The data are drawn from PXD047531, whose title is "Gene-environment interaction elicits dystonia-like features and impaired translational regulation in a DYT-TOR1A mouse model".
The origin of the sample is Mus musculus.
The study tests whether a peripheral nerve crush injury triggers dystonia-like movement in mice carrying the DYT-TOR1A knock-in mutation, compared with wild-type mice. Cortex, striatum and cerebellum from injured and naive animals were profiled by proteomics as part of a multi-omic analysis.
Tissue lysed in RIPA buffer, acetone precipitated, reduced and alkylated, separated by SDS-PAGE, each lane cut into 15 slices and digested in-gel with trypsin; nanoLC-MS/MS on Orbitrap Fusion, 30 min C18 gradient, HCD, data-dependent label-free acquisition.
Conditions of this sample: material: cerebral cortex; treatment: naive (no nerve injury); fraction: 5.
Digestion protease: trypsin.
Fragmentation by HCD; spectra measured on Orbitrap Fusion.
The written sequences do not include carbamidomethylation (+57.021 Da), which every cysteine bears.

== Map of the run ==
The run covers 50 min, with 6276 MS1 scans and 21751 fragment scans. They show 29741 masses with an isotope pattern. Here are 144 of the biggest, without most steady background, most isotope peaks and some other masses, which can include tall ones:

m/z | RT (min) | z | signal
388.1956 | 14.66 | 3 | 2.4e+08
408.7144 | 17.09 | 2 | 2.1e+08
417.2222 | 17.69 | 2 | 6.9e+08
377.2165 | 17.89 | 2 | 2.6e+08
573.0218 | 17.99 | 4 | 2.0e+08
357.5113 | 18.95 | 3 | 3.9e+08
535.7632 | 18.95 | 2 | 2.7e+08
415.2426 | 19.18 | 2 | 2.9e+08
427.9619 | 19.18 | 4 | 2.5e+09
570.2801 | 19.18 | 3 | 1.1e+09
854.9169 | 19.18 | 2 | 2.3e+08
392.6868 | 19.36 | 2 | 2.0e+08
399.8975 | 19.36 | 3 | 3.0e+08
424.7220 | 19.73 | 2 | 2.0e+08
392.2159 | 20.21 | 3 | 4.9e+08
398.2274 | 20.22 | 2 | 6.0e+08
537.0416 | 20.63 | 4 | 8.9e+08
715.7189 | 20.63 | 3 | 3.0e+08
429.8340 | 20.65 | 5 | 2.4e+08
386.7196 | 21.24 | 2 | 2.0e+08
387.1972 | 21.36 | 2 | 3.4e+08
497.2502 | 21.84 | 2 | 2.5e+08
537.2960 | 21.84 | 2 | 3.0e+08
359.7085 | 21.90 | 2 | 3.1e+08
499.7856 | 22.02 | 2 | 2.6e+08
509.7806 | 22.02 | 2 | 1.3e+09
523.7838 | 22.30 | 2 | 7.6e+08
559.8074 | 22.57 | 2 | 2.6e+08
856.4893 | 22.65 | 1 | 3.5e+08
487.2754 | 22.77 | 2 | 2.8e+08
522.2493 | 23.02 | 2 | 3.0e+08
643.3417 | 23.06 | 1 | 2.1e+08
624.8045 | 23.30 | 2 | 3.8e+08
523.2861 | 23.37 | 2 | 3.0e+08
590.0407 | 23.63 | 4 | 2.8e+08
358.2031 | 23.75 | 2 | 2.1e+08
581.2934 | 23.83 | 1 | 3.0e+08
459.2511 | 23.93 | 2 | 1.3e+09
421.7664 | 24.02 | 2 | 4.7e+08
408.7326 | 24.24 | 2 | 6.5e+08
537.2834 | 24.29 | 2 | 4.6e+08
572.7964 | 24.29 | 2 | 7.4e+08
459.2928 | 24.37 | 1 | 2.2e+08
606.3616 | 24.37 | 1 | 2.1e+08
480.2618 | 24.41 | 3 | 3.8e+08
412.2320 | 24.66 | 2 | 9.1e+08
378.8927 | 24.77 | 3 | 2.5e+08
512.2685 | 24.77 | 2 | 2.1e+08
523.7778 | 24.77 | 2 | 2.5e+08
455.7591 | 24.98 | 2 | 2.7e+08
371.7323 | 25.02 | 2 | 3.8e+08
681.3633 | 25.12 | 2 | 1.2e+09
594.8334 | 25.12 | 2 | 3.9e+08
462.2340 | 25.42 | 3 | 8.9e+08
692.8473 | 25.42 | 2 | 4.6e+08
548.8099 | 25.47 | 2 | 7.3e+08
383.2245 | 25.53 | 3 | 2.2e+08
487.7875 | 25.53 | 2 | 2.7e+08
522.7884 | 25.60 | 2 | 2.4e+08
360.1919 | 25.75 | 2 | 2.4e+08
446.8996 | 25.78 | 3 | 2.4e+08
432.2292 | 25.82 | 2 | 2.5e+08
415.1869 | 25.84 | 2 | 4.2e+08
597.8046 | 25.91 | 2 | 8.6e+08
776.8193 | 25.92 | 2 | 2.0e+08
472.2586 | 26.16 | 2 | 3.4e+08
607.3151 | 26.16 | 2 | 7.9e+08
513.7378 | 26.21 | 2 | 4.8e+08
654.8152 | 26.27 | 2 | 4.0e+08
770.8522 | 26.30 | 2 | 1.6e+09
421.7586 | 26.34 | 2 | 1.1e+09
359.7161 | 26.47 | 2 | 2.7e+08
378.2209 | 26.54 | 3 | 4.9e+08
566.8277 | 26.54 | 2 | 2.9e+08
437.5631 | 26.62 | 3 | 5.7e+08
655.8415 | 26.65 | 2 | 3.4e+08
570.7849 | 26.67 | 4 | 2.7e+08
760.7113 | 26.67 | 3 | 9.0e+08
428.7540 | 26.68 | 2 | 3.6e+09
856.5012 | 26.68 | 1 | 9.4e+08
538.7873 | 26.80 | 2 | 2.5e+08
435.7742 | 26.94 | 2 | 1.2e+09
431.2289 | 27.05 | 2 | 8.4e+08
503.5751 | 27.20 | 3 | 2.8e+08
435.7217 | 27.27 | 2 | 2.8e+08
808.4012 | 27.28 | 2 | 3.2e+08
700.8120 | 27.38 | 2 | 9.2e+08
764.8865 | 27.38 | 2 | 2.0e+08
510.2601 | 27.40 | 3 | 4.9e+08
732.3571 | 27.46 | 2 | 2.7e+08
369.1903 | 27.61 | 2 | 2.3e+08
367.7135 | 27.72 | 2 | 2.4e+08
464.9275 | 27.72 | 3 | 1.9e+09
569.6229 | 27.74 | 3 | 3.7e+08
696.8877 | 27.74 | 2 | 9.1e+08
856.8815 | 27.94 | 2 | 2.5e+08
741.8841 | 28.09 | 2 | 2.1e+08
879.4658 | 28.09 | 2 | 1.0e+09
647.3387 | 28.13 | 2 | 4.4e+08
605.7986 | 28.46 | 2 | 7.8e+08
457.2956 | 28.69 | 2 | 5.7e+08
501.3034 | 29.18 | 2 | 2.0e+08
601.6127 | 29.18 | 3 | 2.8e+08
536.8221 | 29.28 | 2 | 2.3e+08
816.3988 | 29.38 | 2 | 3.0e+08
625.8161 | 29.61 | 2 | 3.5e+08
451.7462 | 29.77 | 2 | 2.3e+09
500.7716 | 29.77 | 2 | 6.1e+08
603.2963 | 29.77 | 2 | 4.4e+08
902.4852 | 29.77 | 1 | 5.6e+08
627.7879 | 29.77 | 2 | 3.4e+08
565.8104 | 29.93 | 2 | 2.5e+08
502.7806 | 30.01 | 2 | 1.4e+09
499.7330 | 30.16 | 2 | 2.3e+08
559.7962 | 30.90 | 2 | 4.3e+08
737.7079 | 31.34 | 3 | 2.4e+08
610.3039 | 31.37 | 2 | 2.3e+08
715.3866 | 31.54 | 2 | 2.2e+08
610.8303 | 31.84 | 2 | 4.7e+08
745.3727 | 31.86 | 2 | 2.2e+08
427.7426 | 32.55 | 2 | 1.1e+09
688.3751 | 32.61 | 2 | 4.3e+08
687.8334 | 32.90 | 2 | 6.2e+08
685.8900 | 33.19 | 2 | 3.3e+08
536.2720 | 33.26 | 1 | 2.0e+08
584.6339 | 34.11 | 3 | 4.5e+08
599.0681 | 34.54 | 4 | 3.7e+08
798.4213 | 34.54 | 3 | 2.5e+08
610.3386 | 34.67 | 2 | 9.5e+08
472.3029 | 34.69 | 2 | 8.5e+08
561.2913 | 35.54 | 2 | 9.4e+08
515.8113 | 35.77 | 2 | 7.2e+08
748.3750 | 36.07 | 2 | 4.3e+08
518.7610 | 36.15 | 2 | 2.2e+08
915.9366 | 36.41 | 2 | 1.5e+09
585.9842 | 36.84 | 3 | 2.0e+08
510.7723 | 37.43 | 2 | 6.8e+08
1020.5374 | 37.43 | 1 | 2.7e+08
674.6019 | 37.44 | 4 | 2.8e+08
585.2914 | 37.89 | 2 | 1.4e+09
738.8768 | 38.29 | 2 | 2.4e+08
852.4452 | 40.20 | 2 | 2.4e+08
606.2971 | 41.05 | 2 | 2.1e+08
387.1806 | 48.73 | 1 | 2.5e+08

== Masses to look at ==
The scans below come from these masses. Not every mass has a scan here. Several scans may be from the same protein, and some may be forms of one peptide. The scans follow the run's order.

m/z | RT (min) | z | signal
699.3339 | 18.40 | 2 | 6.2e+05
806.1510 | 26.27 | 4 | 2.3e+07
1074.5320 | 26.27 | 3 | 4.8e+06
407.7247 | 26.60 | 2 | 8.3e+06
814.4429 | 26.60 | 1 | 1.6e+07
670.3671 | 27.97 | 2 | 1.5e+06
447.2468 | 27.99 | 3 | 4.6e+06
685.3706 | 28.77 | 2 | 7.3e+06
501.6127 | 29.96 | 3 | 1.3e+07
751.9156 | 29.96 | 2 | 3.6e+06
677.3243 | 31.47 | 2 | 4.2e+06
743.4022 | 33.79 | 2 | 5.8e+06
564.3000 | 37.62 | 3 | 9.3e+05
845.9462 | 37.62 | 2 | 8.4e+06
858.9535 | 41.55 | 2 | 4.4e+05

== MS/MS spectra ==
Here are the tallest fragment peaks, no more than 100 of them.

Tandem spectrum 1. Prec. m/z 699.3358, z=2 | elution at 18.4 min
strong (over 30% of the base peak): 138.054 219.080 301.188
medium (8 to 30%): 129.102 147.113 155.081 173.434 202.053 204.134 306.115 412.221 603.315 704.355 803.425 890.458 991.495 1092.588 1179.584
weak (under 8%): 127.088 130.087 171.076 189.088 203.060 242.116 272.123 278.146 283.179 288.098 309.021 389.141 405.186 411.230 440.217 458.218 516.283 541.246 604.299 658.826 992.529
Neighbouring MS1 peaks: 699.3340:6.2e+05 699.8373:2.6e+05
Ion assignments:
* 301.188 = y3
* 219.080 = b2
* 704.355 = y7
* 1179.584 = y12
* 890.458 = y9
* 412.221 = y4-NH3
* 991.495 = y10
* 204.134 = y2
* 603.315 = y6
* 129.102 = y1-H2O
* 803.425 = y8
* 306.115 = b3
* 155.081 = b2-CH4SO
* 147.113 = y1
* 516.283 = y5
* 242.116 = b3-CH4SO
* 283.179 = y3-H2O
* 189.088 = int(ST)
* 288.098 = b3-H2O
* 171.076 = int(ST-H2O)
* 130.087 = y1-NH3
Suggested sequence: AM[Oxidation]STTSVTSSQPGK
How sure: almost certain
From: Drebrin-like protein (Dbnl, Q62418)

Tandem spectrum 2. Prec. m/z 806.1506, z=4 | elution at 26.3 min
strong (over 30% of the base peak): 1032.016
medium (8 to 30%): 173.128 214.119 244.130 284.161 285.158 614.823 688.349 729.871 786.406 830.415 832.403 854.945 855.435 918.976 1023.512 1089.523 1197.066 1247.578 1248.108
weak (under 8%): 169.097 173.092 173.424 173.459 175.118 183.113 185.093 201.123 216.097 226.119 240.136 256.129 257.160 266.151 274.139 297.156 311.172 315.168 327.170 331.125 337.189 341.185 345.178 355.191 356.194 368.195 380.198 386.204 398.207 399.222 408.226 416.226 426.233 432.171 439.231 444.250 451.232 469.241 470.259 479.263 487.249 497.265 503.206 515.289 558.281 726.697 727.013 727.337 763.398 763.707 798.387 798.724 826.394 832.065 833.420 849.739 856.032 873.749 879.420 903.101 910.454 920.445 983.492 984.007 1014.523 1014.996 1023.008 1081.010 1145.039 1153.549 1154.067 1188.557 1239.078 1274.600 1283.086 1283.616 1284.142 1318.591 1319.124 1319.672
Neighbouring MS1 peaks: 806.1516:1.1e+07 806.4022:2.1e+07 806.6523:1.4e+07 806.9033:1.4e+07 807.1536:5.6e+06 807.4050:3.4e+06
Ion assignments:
* 1032.016 = y18++
* 1089.523 = y19++
* 214.119 = int(AAA)
* 688.349 = y18+++
* 854.945 = y15++
* 1197.066 = y21++
* 1247.578 = y22++
* 918.976 = y16++
* 284.161 = b3-H2O
* 832.403 = y22+++ isotope
* 830.415 = y8
* 285.158 = int(AAAA)
* 614.823 = y11++
* 786.406 = y14++
* 244.130 = int(TAA)
* 1023.512 = y18-NH3++
* 729.871 = y13++
* 173.128 = a2
* 173.092 = int(TA)
* 798.724 = y21+++ isotope
* 345.178 = int(TTAA)
* 315.168 = int(TAAA)
* 201.123 = b2
* 1153.549 = y20++
* 355.191 = b4-H2O
* 183.113 = b2-H2O
* 331.125 = int(SQD)
* 256.129 = int(PAS)
* 832.065 = y22+++
* 169.097 = int(PA)
* 1145.039 = y20-NH3++
* 226.119 = int(TAA-H2O)
* 798.387 = y21+++
* 432.171 = int(TSQD)
* 910.454 = y16-NH3++
* 175.118 = y1
* 1081.010 = y19-NH3++
* 903.101 = y25+++
* 879.420 = y24+++
* 497.265 = b6-H2O
* 274.139 = int(TTA)
* 983.492 = y17++
* 1023.008 = y18-H2O++
* 426.233 = b5-H2O
* 558.281 = y10++
* 1188.557 = y21-NH3++
* 444.250 = b5
* 515.289 = b6
* 726.697 = y19+++
* 1274.600 = y23-NH3++
* 1239.078 = y22-NH3++
* 216.097 = int(SQ)
Suggested sequence: VTTAAAAAATSQDPEQHLTELREPASGTNQR
How sure: almost certain
From: COP9 signalosome complex subunit 7a (Cops7a, Q9CZ04)

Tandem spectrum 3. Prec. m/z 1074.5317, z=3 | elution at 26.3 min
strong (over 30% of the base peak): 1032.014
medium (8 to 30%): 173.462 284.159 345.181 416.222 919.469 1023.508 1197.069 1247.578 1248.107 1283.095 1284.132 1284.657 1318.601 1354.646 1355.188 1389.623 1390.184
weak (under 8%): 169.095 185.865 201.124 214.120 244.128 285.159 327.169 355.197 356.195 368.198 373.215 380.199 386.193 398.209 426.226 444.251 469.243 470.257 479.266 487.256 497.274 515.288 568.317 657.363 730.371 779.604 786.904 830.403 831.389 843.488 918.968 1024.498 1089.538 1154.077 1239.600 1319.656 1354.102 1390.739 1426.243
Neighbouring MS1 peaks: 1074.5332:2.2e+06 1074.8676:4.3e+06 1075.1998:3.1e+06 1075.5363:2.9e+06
Same neutral mass as scan 2, in a different charge state and at about the same time. The peaks in common include that scan's b5, b6, y8, y16++, y18++, y19++, y21++ and y22++.
Ion assignments:
* 1032.014 = y18++
* 1247.578 = y22++
* 1197.069 = y21++
* 1283.095 = y23++
* 1023.508 = y18-NH3++
* 919.469 = y16++ isotope
* 284.159 = b3-H2O
* 830.403 = y8
* 515.288 = b6
* 568.317 = b7-H2O
* 355.197 = b4-H2O
* 1089.538 = y19++
* 497.274 = b6-H2O
* 1239.600 = b14-NH3
* 918.968 = y16++
* 244.128 = int(TAA)
* 444.251 = b5
* 201.124 = b2
* 373.215 = b4
* 657.363 = b8
* 214.120 = int(AAA)
Suggested sequence: VTTAAAAAATSQDPEQHLTELREPASGTNQR
How sure: highly likely
From: COP9 signalosome complex subunit 7a (Cops7a, Q9CZ04)

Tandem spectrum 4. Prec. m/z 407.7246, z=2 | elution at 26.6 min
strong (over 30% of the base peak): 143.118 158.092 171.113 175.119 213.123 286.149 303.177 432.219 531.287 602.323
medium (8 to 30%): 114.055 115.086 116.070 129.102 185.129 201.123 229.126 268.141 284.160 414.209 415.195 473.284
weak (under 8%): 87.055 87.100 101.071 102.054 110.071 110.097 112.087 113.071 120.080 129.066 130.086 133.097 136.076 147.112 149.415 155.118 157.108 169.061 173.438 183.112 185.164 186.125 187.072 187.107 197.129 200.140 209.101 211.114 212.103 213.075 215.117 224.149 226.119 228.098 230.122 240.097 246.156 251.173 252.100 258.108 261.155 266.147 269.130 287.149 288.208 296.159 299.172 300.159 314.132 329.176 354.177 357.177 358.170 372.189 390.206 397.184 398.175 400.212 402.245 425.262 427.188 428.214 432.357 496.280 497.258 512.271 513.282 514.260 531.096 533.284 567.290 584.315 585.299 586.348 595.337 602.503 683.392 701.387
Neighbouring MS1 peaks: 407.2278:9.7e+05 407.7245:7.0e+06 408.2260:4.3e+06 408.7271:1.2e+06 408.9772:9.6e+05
Ion assignments:
* 213.123 = b2
* 602.323 = y6
* 303.177 = y3
* 531.287 = y5
* 432.219 = y4
* 175.119 = y1
* 143.118 = int(VA-CO)
* 286.149 = y3-NH3
* 158.092 = y1-NH3
* 171.113 = int(VA)
* 284.160 = b3
* 415.195 = y4-NH3
* 414.209 = y4-H2O
* 114.055 = b1
* 185.129 = a2
* 112.087 = R-NH3 immonium
* 701.387 = y7
* 514.260 = y5-NH3
* 585.299 = y6-NH3
* 357.177 = int(AVEG)
* 187.072 = int(EG)
* 258.108 = int(EGA)
* 246.156 = y2
* 101.071 = int(GA-CO)
* 584.315 = y6-H2O
* 129.066 = int(GA)
* 102.054 = E immonium
* 157.108 = y1-H2O
* 240.097 = int(EGA-H2O)
* 266.147 = y5++
* 169.061 = int(EG-H2O)
* 513.282 = y5-H2O
* 512.271 = b5
Suggested sequence: [Acetyl]-AVAVEGAR
How sure: almost certain
From: Phosphomannomutase 1 (Pmm1, O35621)

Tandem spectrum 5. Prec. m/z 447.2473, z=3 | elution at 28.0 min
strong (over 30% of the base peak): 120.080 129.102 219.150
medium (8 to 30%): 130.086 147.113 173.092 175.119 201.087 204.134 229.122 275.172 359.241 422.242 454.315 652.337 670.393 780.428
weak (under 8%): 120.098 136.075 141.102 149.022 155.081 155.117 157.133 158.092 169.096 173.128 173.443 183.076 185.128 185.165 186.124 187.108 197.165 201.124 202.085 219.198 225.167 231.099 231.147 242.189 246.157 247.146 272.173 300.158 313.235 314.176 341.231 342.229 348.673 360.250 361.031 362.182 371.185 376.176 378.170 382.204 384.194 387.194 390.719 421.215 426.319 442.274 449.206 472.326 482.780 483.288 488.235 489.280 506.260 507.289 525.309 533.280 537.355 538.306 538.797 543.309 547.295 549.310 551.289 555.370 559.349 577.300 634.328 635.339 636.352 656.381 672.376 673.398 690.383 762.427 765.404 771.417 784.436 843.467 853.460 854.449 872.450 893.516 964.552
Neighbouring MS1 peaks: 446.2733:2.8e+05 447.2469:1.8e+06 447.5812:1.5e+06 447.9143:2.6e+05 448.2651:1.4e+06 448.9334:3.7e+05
Ion assignments:
* 120.080 = F immonium
* 129.102 = y1-H2O
* 219.150 = a2
* 652.337 = y6
* 204.134 = y2
* 780.428 = y7
* 670.393 = b6-H2O
* 422.242 = y4
* 147.113 = y1
* 275.172 = y3
* 173.092 = int(EA-CO)
* 201.087 = int(EA)
* 130.086 = y1-NH3
* 378.170 = int(TEF)
* 186.124 = y2-H2O
* 300.158 = int(VEA)
* 247.146 = b2
* 231.099 = int(TE)
* 551.289 = y5
* 242.189 = int(LK)
* 157.133 = int(AL-CO)
* 183.076 = int(EA-H2O)
* 634.328 = y6-H2O
* 893.516 = y8
* 390.719 = y7++
* 538.306 = y10-H2O++
* 449.206 = int(TEFA)
* 185.128 = int(AL)
* 533.280 = b9++
* 538.797 = y10-NH3++
* 187.108 = y2-NH3
* 547.295 = y10++
* 382.204 = y7-NH3++
* 964.552 = y9
* 482.780 = y9++
* 762.427 = y7-H2O
* 314.176 = int(EAL)
Suggested sequence: FVEALKTEFAGK
How sure: almost certain
From: Phosphomannomutase 1 (Pmm1, O35621)

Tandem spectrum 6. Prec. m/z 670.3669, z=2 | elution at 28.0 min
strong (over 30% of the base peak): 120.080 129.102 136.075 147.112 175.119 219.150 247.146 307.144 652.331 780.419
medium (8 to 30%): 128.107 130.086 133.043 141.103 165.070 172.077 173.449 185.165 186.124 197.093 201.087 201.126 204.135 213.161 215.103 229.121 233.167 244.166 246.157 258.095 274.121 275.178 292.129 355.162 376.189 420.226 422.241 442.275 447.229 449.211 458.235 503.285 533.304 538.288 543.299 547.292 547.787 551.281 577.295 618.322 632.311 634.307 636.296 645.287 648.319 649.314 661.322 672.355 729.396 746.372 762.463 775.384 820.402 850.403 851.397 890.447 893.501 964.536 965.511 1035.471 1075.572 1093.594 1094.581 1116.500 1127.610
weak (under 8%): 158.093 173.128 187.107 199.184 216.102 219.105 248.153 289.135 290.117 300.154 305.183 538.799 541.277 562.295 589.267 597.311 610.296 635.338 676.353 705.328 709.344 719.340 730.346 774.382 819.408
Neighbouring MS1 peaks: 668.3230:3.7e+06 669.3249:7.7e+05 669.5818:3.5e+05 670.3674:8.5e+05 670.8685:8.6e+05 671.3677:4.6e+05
Same neutral mass as scan 5, in a different charge state and at about the same time. Recurring here: scan 5's y2, y4, y5, y6, y7, y8, y9 and y10++.
Ion assignments:
* 219.150 = a2
* 120.080 = F immonium
* 129.102 = y1-H2O
* 652.331 = y6
* 147.112 = y1
* 247.146 = b2
* 780.419 = y7
* 1093.594 = y10
* 964.536 = y9
* 204.135 = y2
* 130.086 = y1-NH3
* 376.189 = b3
* 422.241 = y4
* 893.501 = y8
* 447.229 = b4
* 547.292 = y10++
* 186.124 = y2-H2O
* 634.307 = y6-H2O
* 551.281 = y5
* 1075.572 = y10-H2O
* 538.288 = y10-H2O++
* 187.107 = y2-NH3
* 300.154 = int(VEA)
* 597.311 = b11++
Suggested sequence: FVEALKTEFAGK
How sure: almost certain
From: Phosphomannomutase 1 (Pmm1, O35621)

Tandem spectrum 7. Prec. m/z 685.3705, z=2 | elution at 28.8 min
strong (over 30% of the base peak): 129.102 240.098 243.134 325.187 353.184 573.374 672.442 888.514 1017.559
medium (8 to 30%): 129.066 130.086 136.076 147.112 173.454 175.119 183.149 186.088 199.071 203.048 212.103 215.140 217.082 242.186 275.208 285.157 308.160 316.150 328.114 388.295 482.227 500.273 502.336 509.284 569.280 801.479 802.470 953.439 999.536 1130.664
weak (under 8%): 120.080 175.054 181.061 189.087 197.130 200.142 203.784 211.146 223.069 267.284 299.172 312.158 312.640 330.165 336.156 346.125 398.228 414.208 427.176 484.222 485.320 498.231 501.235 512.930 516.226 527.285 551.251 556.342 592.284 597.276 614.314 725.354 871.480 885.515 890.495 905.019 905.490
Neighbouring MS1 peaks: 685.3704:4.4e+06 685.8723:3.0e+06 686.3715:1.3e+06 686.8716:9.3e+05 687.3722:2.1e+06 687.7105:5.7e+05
Ion assignments:
* 240.098 = b2
* 888.514 = y8
* 353.184 = b3
* 1017.559 = y9
* 325.187 = a3
* 129.102 = y1-H2O
* 573.374 = y5
* 243.134 = int(IE)
* 672.442 = y6
* 275.208 = y2
* 482.227 = b4
* 801.479 = y7
* 147.112 = y1
* 502.336 = y4
* 212.103 = a2
* 215.140 = int(IE-CO)
* 388.295 = y3
* 999.536 = y9-H2O
* 217.082 = int(ES)
* 242.186 = int(LK)
* 500.273 = y9-H2O++
* 130.086 = y1-NH3
* 509.284 = y9++
* 285.157 = int(VAN)
* 186.088 = int(AN)
* 328.114 = int(ESE-H2O)
* 316.150 = int(SEV)
* 199.071 = int(ES-H2O)
* 189.087 = int(ES-CO)
* 551.251 = b5-H2O
* 556.342 = y5-NH3
* 299.172 = int(ANL)
* 871.480 = y8-NH3
* 312.158 = int(IES-H2O)
* 336.156 = b3-NH3
* 346.125 = int(ESE)
* 330.165 = int(IES)
* 223.069 = b2-NH3
Suggested sequence: [Gln->pyro-Glu]-QQIESEVANLKK
How sure: almost certain
From: COP9 signalosome complex subunit 7a (Cops7a, Q9CZ04)

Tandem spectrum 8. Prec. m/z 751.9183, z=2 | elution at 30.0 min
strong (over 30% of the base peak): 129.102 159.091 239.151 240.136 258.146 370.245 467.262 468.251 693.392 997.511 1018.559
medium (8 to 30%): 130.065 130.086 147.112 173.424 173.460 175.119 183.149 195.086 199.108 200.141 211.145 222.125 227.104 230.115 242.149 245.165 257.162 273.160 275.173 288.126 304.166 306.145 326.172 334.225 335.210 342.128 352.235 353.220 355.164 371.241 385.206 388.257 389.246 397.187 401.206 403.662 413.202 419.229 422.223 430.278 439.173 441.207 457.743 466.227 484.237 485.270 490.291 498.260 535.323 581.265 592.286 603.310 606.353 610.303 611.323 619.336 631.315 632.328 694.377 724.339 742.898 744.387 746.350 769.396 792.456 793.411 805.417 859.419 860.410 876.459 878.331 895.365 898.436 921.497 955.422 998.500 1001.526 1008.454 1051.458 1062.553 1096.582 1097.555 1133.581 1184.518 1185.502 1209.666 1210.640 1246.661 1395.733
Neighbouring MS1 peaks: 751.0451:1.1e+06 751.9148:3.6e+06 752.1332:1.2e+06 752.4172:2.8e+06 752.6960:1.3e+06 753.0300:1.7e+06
Ion assignments:
* 239.151 = b2-H2O
* 129.102 = y1-H2O
* 240.136 = b2-NH3
* 1018.559 = y9
* 468.251 = b4-NH3
* 467.262 = b4-H2O
* 693.392 = y6
* 370.245 = b3
* 258.146 = y2-NH3
* 535.323 = y4
* 257.162 = b2
* 353.220 = b3-NH3
* 326.172 = int(IDP)
* 227.104 = int(PE)
* 1246.661 = y11
* 388.257 = y3
* 1133.581 = y10
* 147.112 = y1
* 606.353 = y5
* 1097.555 = b10-H2O
* 275.173 = y2
* 792.456 = y7
* 130.086 = y1-NH3
* 793.411 = b7-NH3
* 306.145 = int(SAF)
* 352.235 = b3-H2O
* 342.128 = int(DPE)
* 1210.640 = b11-H2O
* 1001.526 = y9-NH3
* 485.270 = b4
* 742.898 = precursor-H2O++
* 484.237 = int(PEVSA)
* 413.202 = int(PEVS)
* 419.229 = int(SAFL)
* 242.149 = int(LQ)
* 921.497 = y8
* 199.108 = int(PE-CO)
Suggested sequence: QKIDPEVSAFLQK
How sure: almost certain
From: Phosphomannomutase 1 (Pmm1, O35621)

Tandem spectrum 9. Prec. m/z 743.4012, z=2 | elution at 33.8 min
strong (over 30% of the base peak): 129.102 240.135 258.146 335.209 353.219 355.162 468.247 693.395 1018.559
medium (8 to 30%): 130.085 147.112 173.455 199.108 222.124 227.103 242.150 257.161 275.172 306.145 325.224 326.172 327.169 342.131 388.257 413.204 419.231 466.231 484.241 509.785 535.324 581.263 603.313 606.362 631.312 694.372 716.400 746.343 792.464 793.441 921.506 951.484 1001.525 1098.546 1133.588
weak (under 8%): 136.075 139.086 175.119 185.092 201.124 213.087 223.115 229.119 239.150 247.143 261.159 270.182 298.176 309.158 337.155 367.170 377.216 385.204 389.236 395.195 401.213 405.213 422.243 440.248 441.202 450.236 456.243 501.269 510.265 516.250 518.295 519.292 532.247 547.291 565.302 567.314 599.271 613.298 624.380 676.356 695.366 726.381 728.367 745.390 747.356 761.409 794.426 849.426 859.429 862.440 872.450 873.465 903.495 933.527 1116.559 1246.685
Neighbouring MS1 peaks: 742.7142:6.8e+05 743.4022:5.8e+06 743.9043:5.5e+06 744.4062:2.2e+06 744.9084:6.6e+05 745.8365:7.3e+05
Compared with scan 8, the neutral mass is about 17.03 Da lighter. Shared peaks include scan 8's y3, y4, y5, y6, y7, y8, y9 and y10. Moved by the same mass: scan 8's b2 to 240.135, b3 to 353.219, b4 to 468.247.
Ion assignments:
* 240.135 = b2
* 468.247 = b4
* 1018.559 = y9
* 129.102 = y1-H2O
* 335.209 = b3-H2O
* 353.219 = b3
* 693.395 = y6
* 258.146 = y2-NH3
* 222.124 = b2-H2O
* 227.103 = int(PE)
* 326.172 = int(IDP)
* 535.324 = y4
* 792.464 = y7
* 388.257 = y3
* 631.312 = int(PEVSAF)
* 257.161 = y2-H2O
* 275.172 = y2
* 147.112 = y1
* 1133.588 = y10
* 306.145 = int(SAF)
* 606.362 = y5
* 199.108 = int(PE-CO)
* 325.224 = a3
* 342.131 = int(DPE)
* 484.241 = int(PEVSA)
* 419.231 = int(SAFL)
* 130.085 = y1-NH3
* 921.506 = y8
* 413.204 = int(PEVS)
* 242.150 = int(LQ)
* 951.484 = b9
* 1098.546 = b10
* 509.785 = y9++
* 1001.525 = y9-NH3
* 441.202 = int(DPEV)
* 450.236 = b4-H2O
* 440.248 = a4
* 565.302 = b5
* 518.295 = y4-NH3
* 547.291 = b5-H2O
* 229.119 = int(ID)
* 201.124 = int(ID-CO)
* 213.087 = int(DP)
* 405.213 = int(VSAF)
* 261.159 = int(FL)
* 903.495 = y8-H2O
* 185.092 = int(DP-CO)
* 1116.559 = y10-NH3
* 501.269 = y9-NH3++
* 862.440 = b8-H2O
Suggested sequence: [Gln->pyro-Glu]-QKIDPEVSAFLQK
How sure: almost certain
From: Phosphomannomutase 1 (Pmm1, O35621)

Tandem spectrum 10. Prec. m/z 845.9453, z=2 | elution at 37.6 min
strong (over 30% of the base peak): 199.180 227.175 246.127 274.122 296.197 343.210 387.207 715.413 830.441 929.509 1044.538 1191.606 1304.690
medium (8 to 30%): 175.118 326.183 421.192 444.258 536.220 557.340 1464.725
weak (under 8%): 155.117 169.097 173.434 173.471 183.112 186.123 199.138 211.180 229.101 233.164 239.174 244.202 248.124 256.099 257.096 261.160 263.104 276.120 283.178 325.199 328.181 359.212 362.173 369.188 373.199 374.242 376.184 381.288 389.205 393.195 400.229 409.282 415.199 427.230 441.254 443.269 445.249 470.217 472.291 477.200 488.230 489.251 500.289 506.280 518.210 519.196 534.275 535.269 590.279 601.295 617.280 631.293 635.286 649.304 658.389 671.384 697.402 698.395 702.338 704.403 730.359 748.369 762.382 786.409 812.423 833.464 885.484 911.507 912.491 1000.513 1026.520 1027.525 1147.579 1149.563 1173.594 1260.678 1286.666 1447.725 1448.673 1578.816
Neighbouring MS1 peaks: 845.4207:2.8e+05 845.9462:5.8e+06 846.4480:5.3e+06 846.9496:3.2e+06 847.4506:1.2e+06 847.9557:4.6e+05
Ion assignments:
* 715.413 = y7
* 1191.606 = y11
* 1044.538 = y10
* 387.207 = b3
* 830.441 = y8
* 246.127 = int(LC-CO)
* 929.509 = y9
* 274.122 = int(LC)
* 343.210 = y3
* 199.180 = a2
* 1304.690 = y12
* 227.175 = b2
* 1464.725 = y13
* 444.258 = y4
* 326.183 = y3-NH3
* 421.192 = int(CLF)
* 175.118 = y1
* 536.220 = int(CLFD)
* 557.340 = y5
* 658.389 = y6
* 359.212 = a3
* 1173.594 = y11-H2O
* 261.160 = int(LF)
* 427.230 = y4-NH3
* 1027.525 = y10-NH3
* 534.275 = int(LCLF)
* 697.402 = y7-H2O
* 500.289 = b4
* 263.104 = int(FD)
* 812.423 = y8-H2O
* 1026.520 = y10-H2O
* 698.395 = y7-NH3
* 233.164 = int(LF-CO)
* 911.507 = y9-H2O
* 169.097 = int(PA)
* 762.382 = b6
* 325.199 = y3-H2O
* 1286.666 = y12-H2O
* 362.173 = int(FDV)
* 477.200 = int(FDVD)
* 912.491 = y9-NH3
Suggested sequence: ILCLFDVDGTLTPAR
How sure: almost certain
From: Phosphomannomutase 1 (Pmm1, O35621)

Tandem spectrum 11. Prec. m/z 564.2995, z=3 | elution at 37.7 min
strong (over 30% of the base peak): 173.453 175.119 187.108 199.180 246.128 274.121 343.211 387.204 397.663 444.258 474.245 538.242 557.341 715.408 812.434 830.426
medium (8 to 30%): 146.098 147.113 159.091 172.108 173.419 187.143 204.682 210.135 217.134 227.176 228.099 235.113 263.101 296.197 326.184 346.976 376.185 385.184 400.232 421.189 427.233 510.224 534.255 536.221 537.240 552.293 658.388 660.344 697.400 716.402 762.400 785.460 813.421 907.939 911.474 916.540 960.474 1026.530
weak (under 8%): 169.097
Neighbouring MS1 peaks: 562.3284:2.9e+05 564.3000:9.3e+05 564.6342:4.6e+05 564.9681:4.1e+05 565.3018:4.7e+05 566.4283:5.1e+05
Same neutral mass as scan 10, in a different charge state and at about the same time. Recurring here: that scan's b6, y1, y3, y4, y5, y6, y7 and y8.
Ion assignments:
* 444.258 = y4
* 343.211 = y3
* 246.128 = int(LC-CO)
* 557.341 = y5
* 199.180 = a2
* 274.121 = int(LC)
* 175.119 = y1
* 387.204 = b3
* 715.408 = y7
* 812.434 = y8-H2O
* 830.426 = y8
* 326.184 = y3-NH3
* 536.221 = int(CLFD)
* 227.176 = b2
* 1026.530 = y10-H2O
* 762.400 = b6
* 813.421 = y8-NH3
* 421.189 = int(CLF)
* 376.185 = int(LFD)
* 697.400 = y7-H2O
* 658.388 = y6
* 427.233 = y4-NH3
* 263.101 = int(FD)
* 172.108 = y3++
* 169.097 = int(PA)
Suggested sequence: ILCLFDVDGTLTPAR
How sure: almost certain
From: Phosphomannomutase 1 (Pmm1, O35621)

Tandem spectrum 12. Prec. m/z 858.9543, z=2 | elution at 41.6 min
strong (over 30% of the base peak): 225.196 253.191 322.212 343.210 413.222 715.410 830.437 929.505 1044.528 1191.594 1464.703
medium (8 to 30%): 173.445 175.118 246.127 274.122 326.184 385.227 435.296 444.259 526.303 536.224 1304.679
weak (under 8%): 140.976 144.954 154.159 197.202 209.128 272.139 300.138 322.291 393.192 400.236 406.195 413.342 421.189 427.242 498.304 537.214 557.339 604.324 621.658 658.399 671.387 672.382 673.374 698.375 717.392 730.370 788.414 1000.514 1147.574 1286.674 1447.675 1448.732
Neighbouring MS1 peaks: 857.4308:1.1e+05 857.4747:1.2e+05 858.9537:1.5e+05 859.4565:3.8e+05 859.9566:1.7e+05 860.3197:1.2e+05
Compared with scan 11, the neutral mass is about 26.02 Da heavier. The peaks in common include that scan's y1, y3, y4, y5, y6, y7 and y8. Shifted by that mass: that scan's b2 to 253.191, b3 to 413.222, b6 to 788.414.
Ion assignments:
* 225.196 = a2
* 253.191 = b2
* 413.222 = b3
* 715.410 = y7
* 1191.594 = y11
* 1044.528 = y10
* 929.505 = y9
* 1464.703 = y13
* 830.437 = y8
* 343.210 = y3
* 1304.679 = y12
* 246.127 = int(LC-CO)
* 326.184 = y3-NH3
* 175.118 = y1
* 274.122 = int(LC)
* 526.303 = b4
* 444.259 = y4
* 385.227 = a3
* 788.414 = b6
* 557.339 = y5
* 1447.675 = y13-NH3
* 658.399 = y6
* 421.189 = int(CLF)
* 1286.674 = y12-H2O
* 698.375 = y7-NH3
* 673.374 = b5
Suggested sequence: [Delta:H(2)C(2)]-ILCLFDVDGTLTPAR
How sure: highly likely
From: Phosphomannomutase 1 (Pmm1, O35621)

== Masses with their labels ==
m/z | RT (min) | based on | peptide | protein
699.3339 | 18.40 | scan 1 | AM[Oxidation]STTSVTSSQPGK | Dbnl
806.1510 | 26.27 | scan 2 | VTTAAAAAATSQDPEQHLTELREPASGTNQR | Cops7a
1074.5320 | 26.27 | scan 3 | VTTAAAAAATSQDPEQHLTELREPASGTNQR | Cops7a
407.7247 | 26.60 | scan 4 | [Acetyl]-AVAVEGAR | Pmm1
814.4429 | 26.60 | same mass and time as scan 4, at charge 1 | [Acetyl]-AVAVEGAR | Pmm1
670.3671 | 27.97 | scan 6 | FVEALKTEFAGK | Pmm1
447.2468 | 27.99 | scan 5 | FVEALKTEFAGK | Pmm1
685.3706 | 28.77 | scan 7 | [Gln->pyro-Glu]-QQIESEVANLKK | Cops7a
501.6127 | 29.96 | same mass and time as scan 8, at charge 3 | QKIDPEVSAFLQK | Pmm1
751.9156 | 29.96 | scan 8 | QKIDPEVSAFLQK | Pmm1
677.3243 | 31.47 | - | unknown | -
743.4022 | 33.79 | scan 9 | [Gln->pyro-Glu]-QKIDPEVSAFLQK | Pmm1
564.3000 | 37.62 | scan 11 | ILCLFDVDGTLTPAR | Pmm1
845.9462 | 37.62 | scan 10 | ILCLFDVDGTLTPAR | Pmm1
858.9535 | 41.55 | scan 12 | [Delta:H(2)C(2)]-ILCLFDVDGTLTPAR | Pmm1

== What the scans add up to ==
- Scans 2, 3 and 7: 2 peptides of COP9 signalosome complex subunit 7a (Cops7a, Q9CZ04). These scans cover residues 207-218 and 222-252 of its 275 residues.
- Scans 4, 5, 6, 8, 9, 10, 11 and 12: 4 peptides of Phosphomannomutase 1 (Pmm1, O35621). These scans cover residues 2-9, 14-41 and 166-177 of its 262 residues.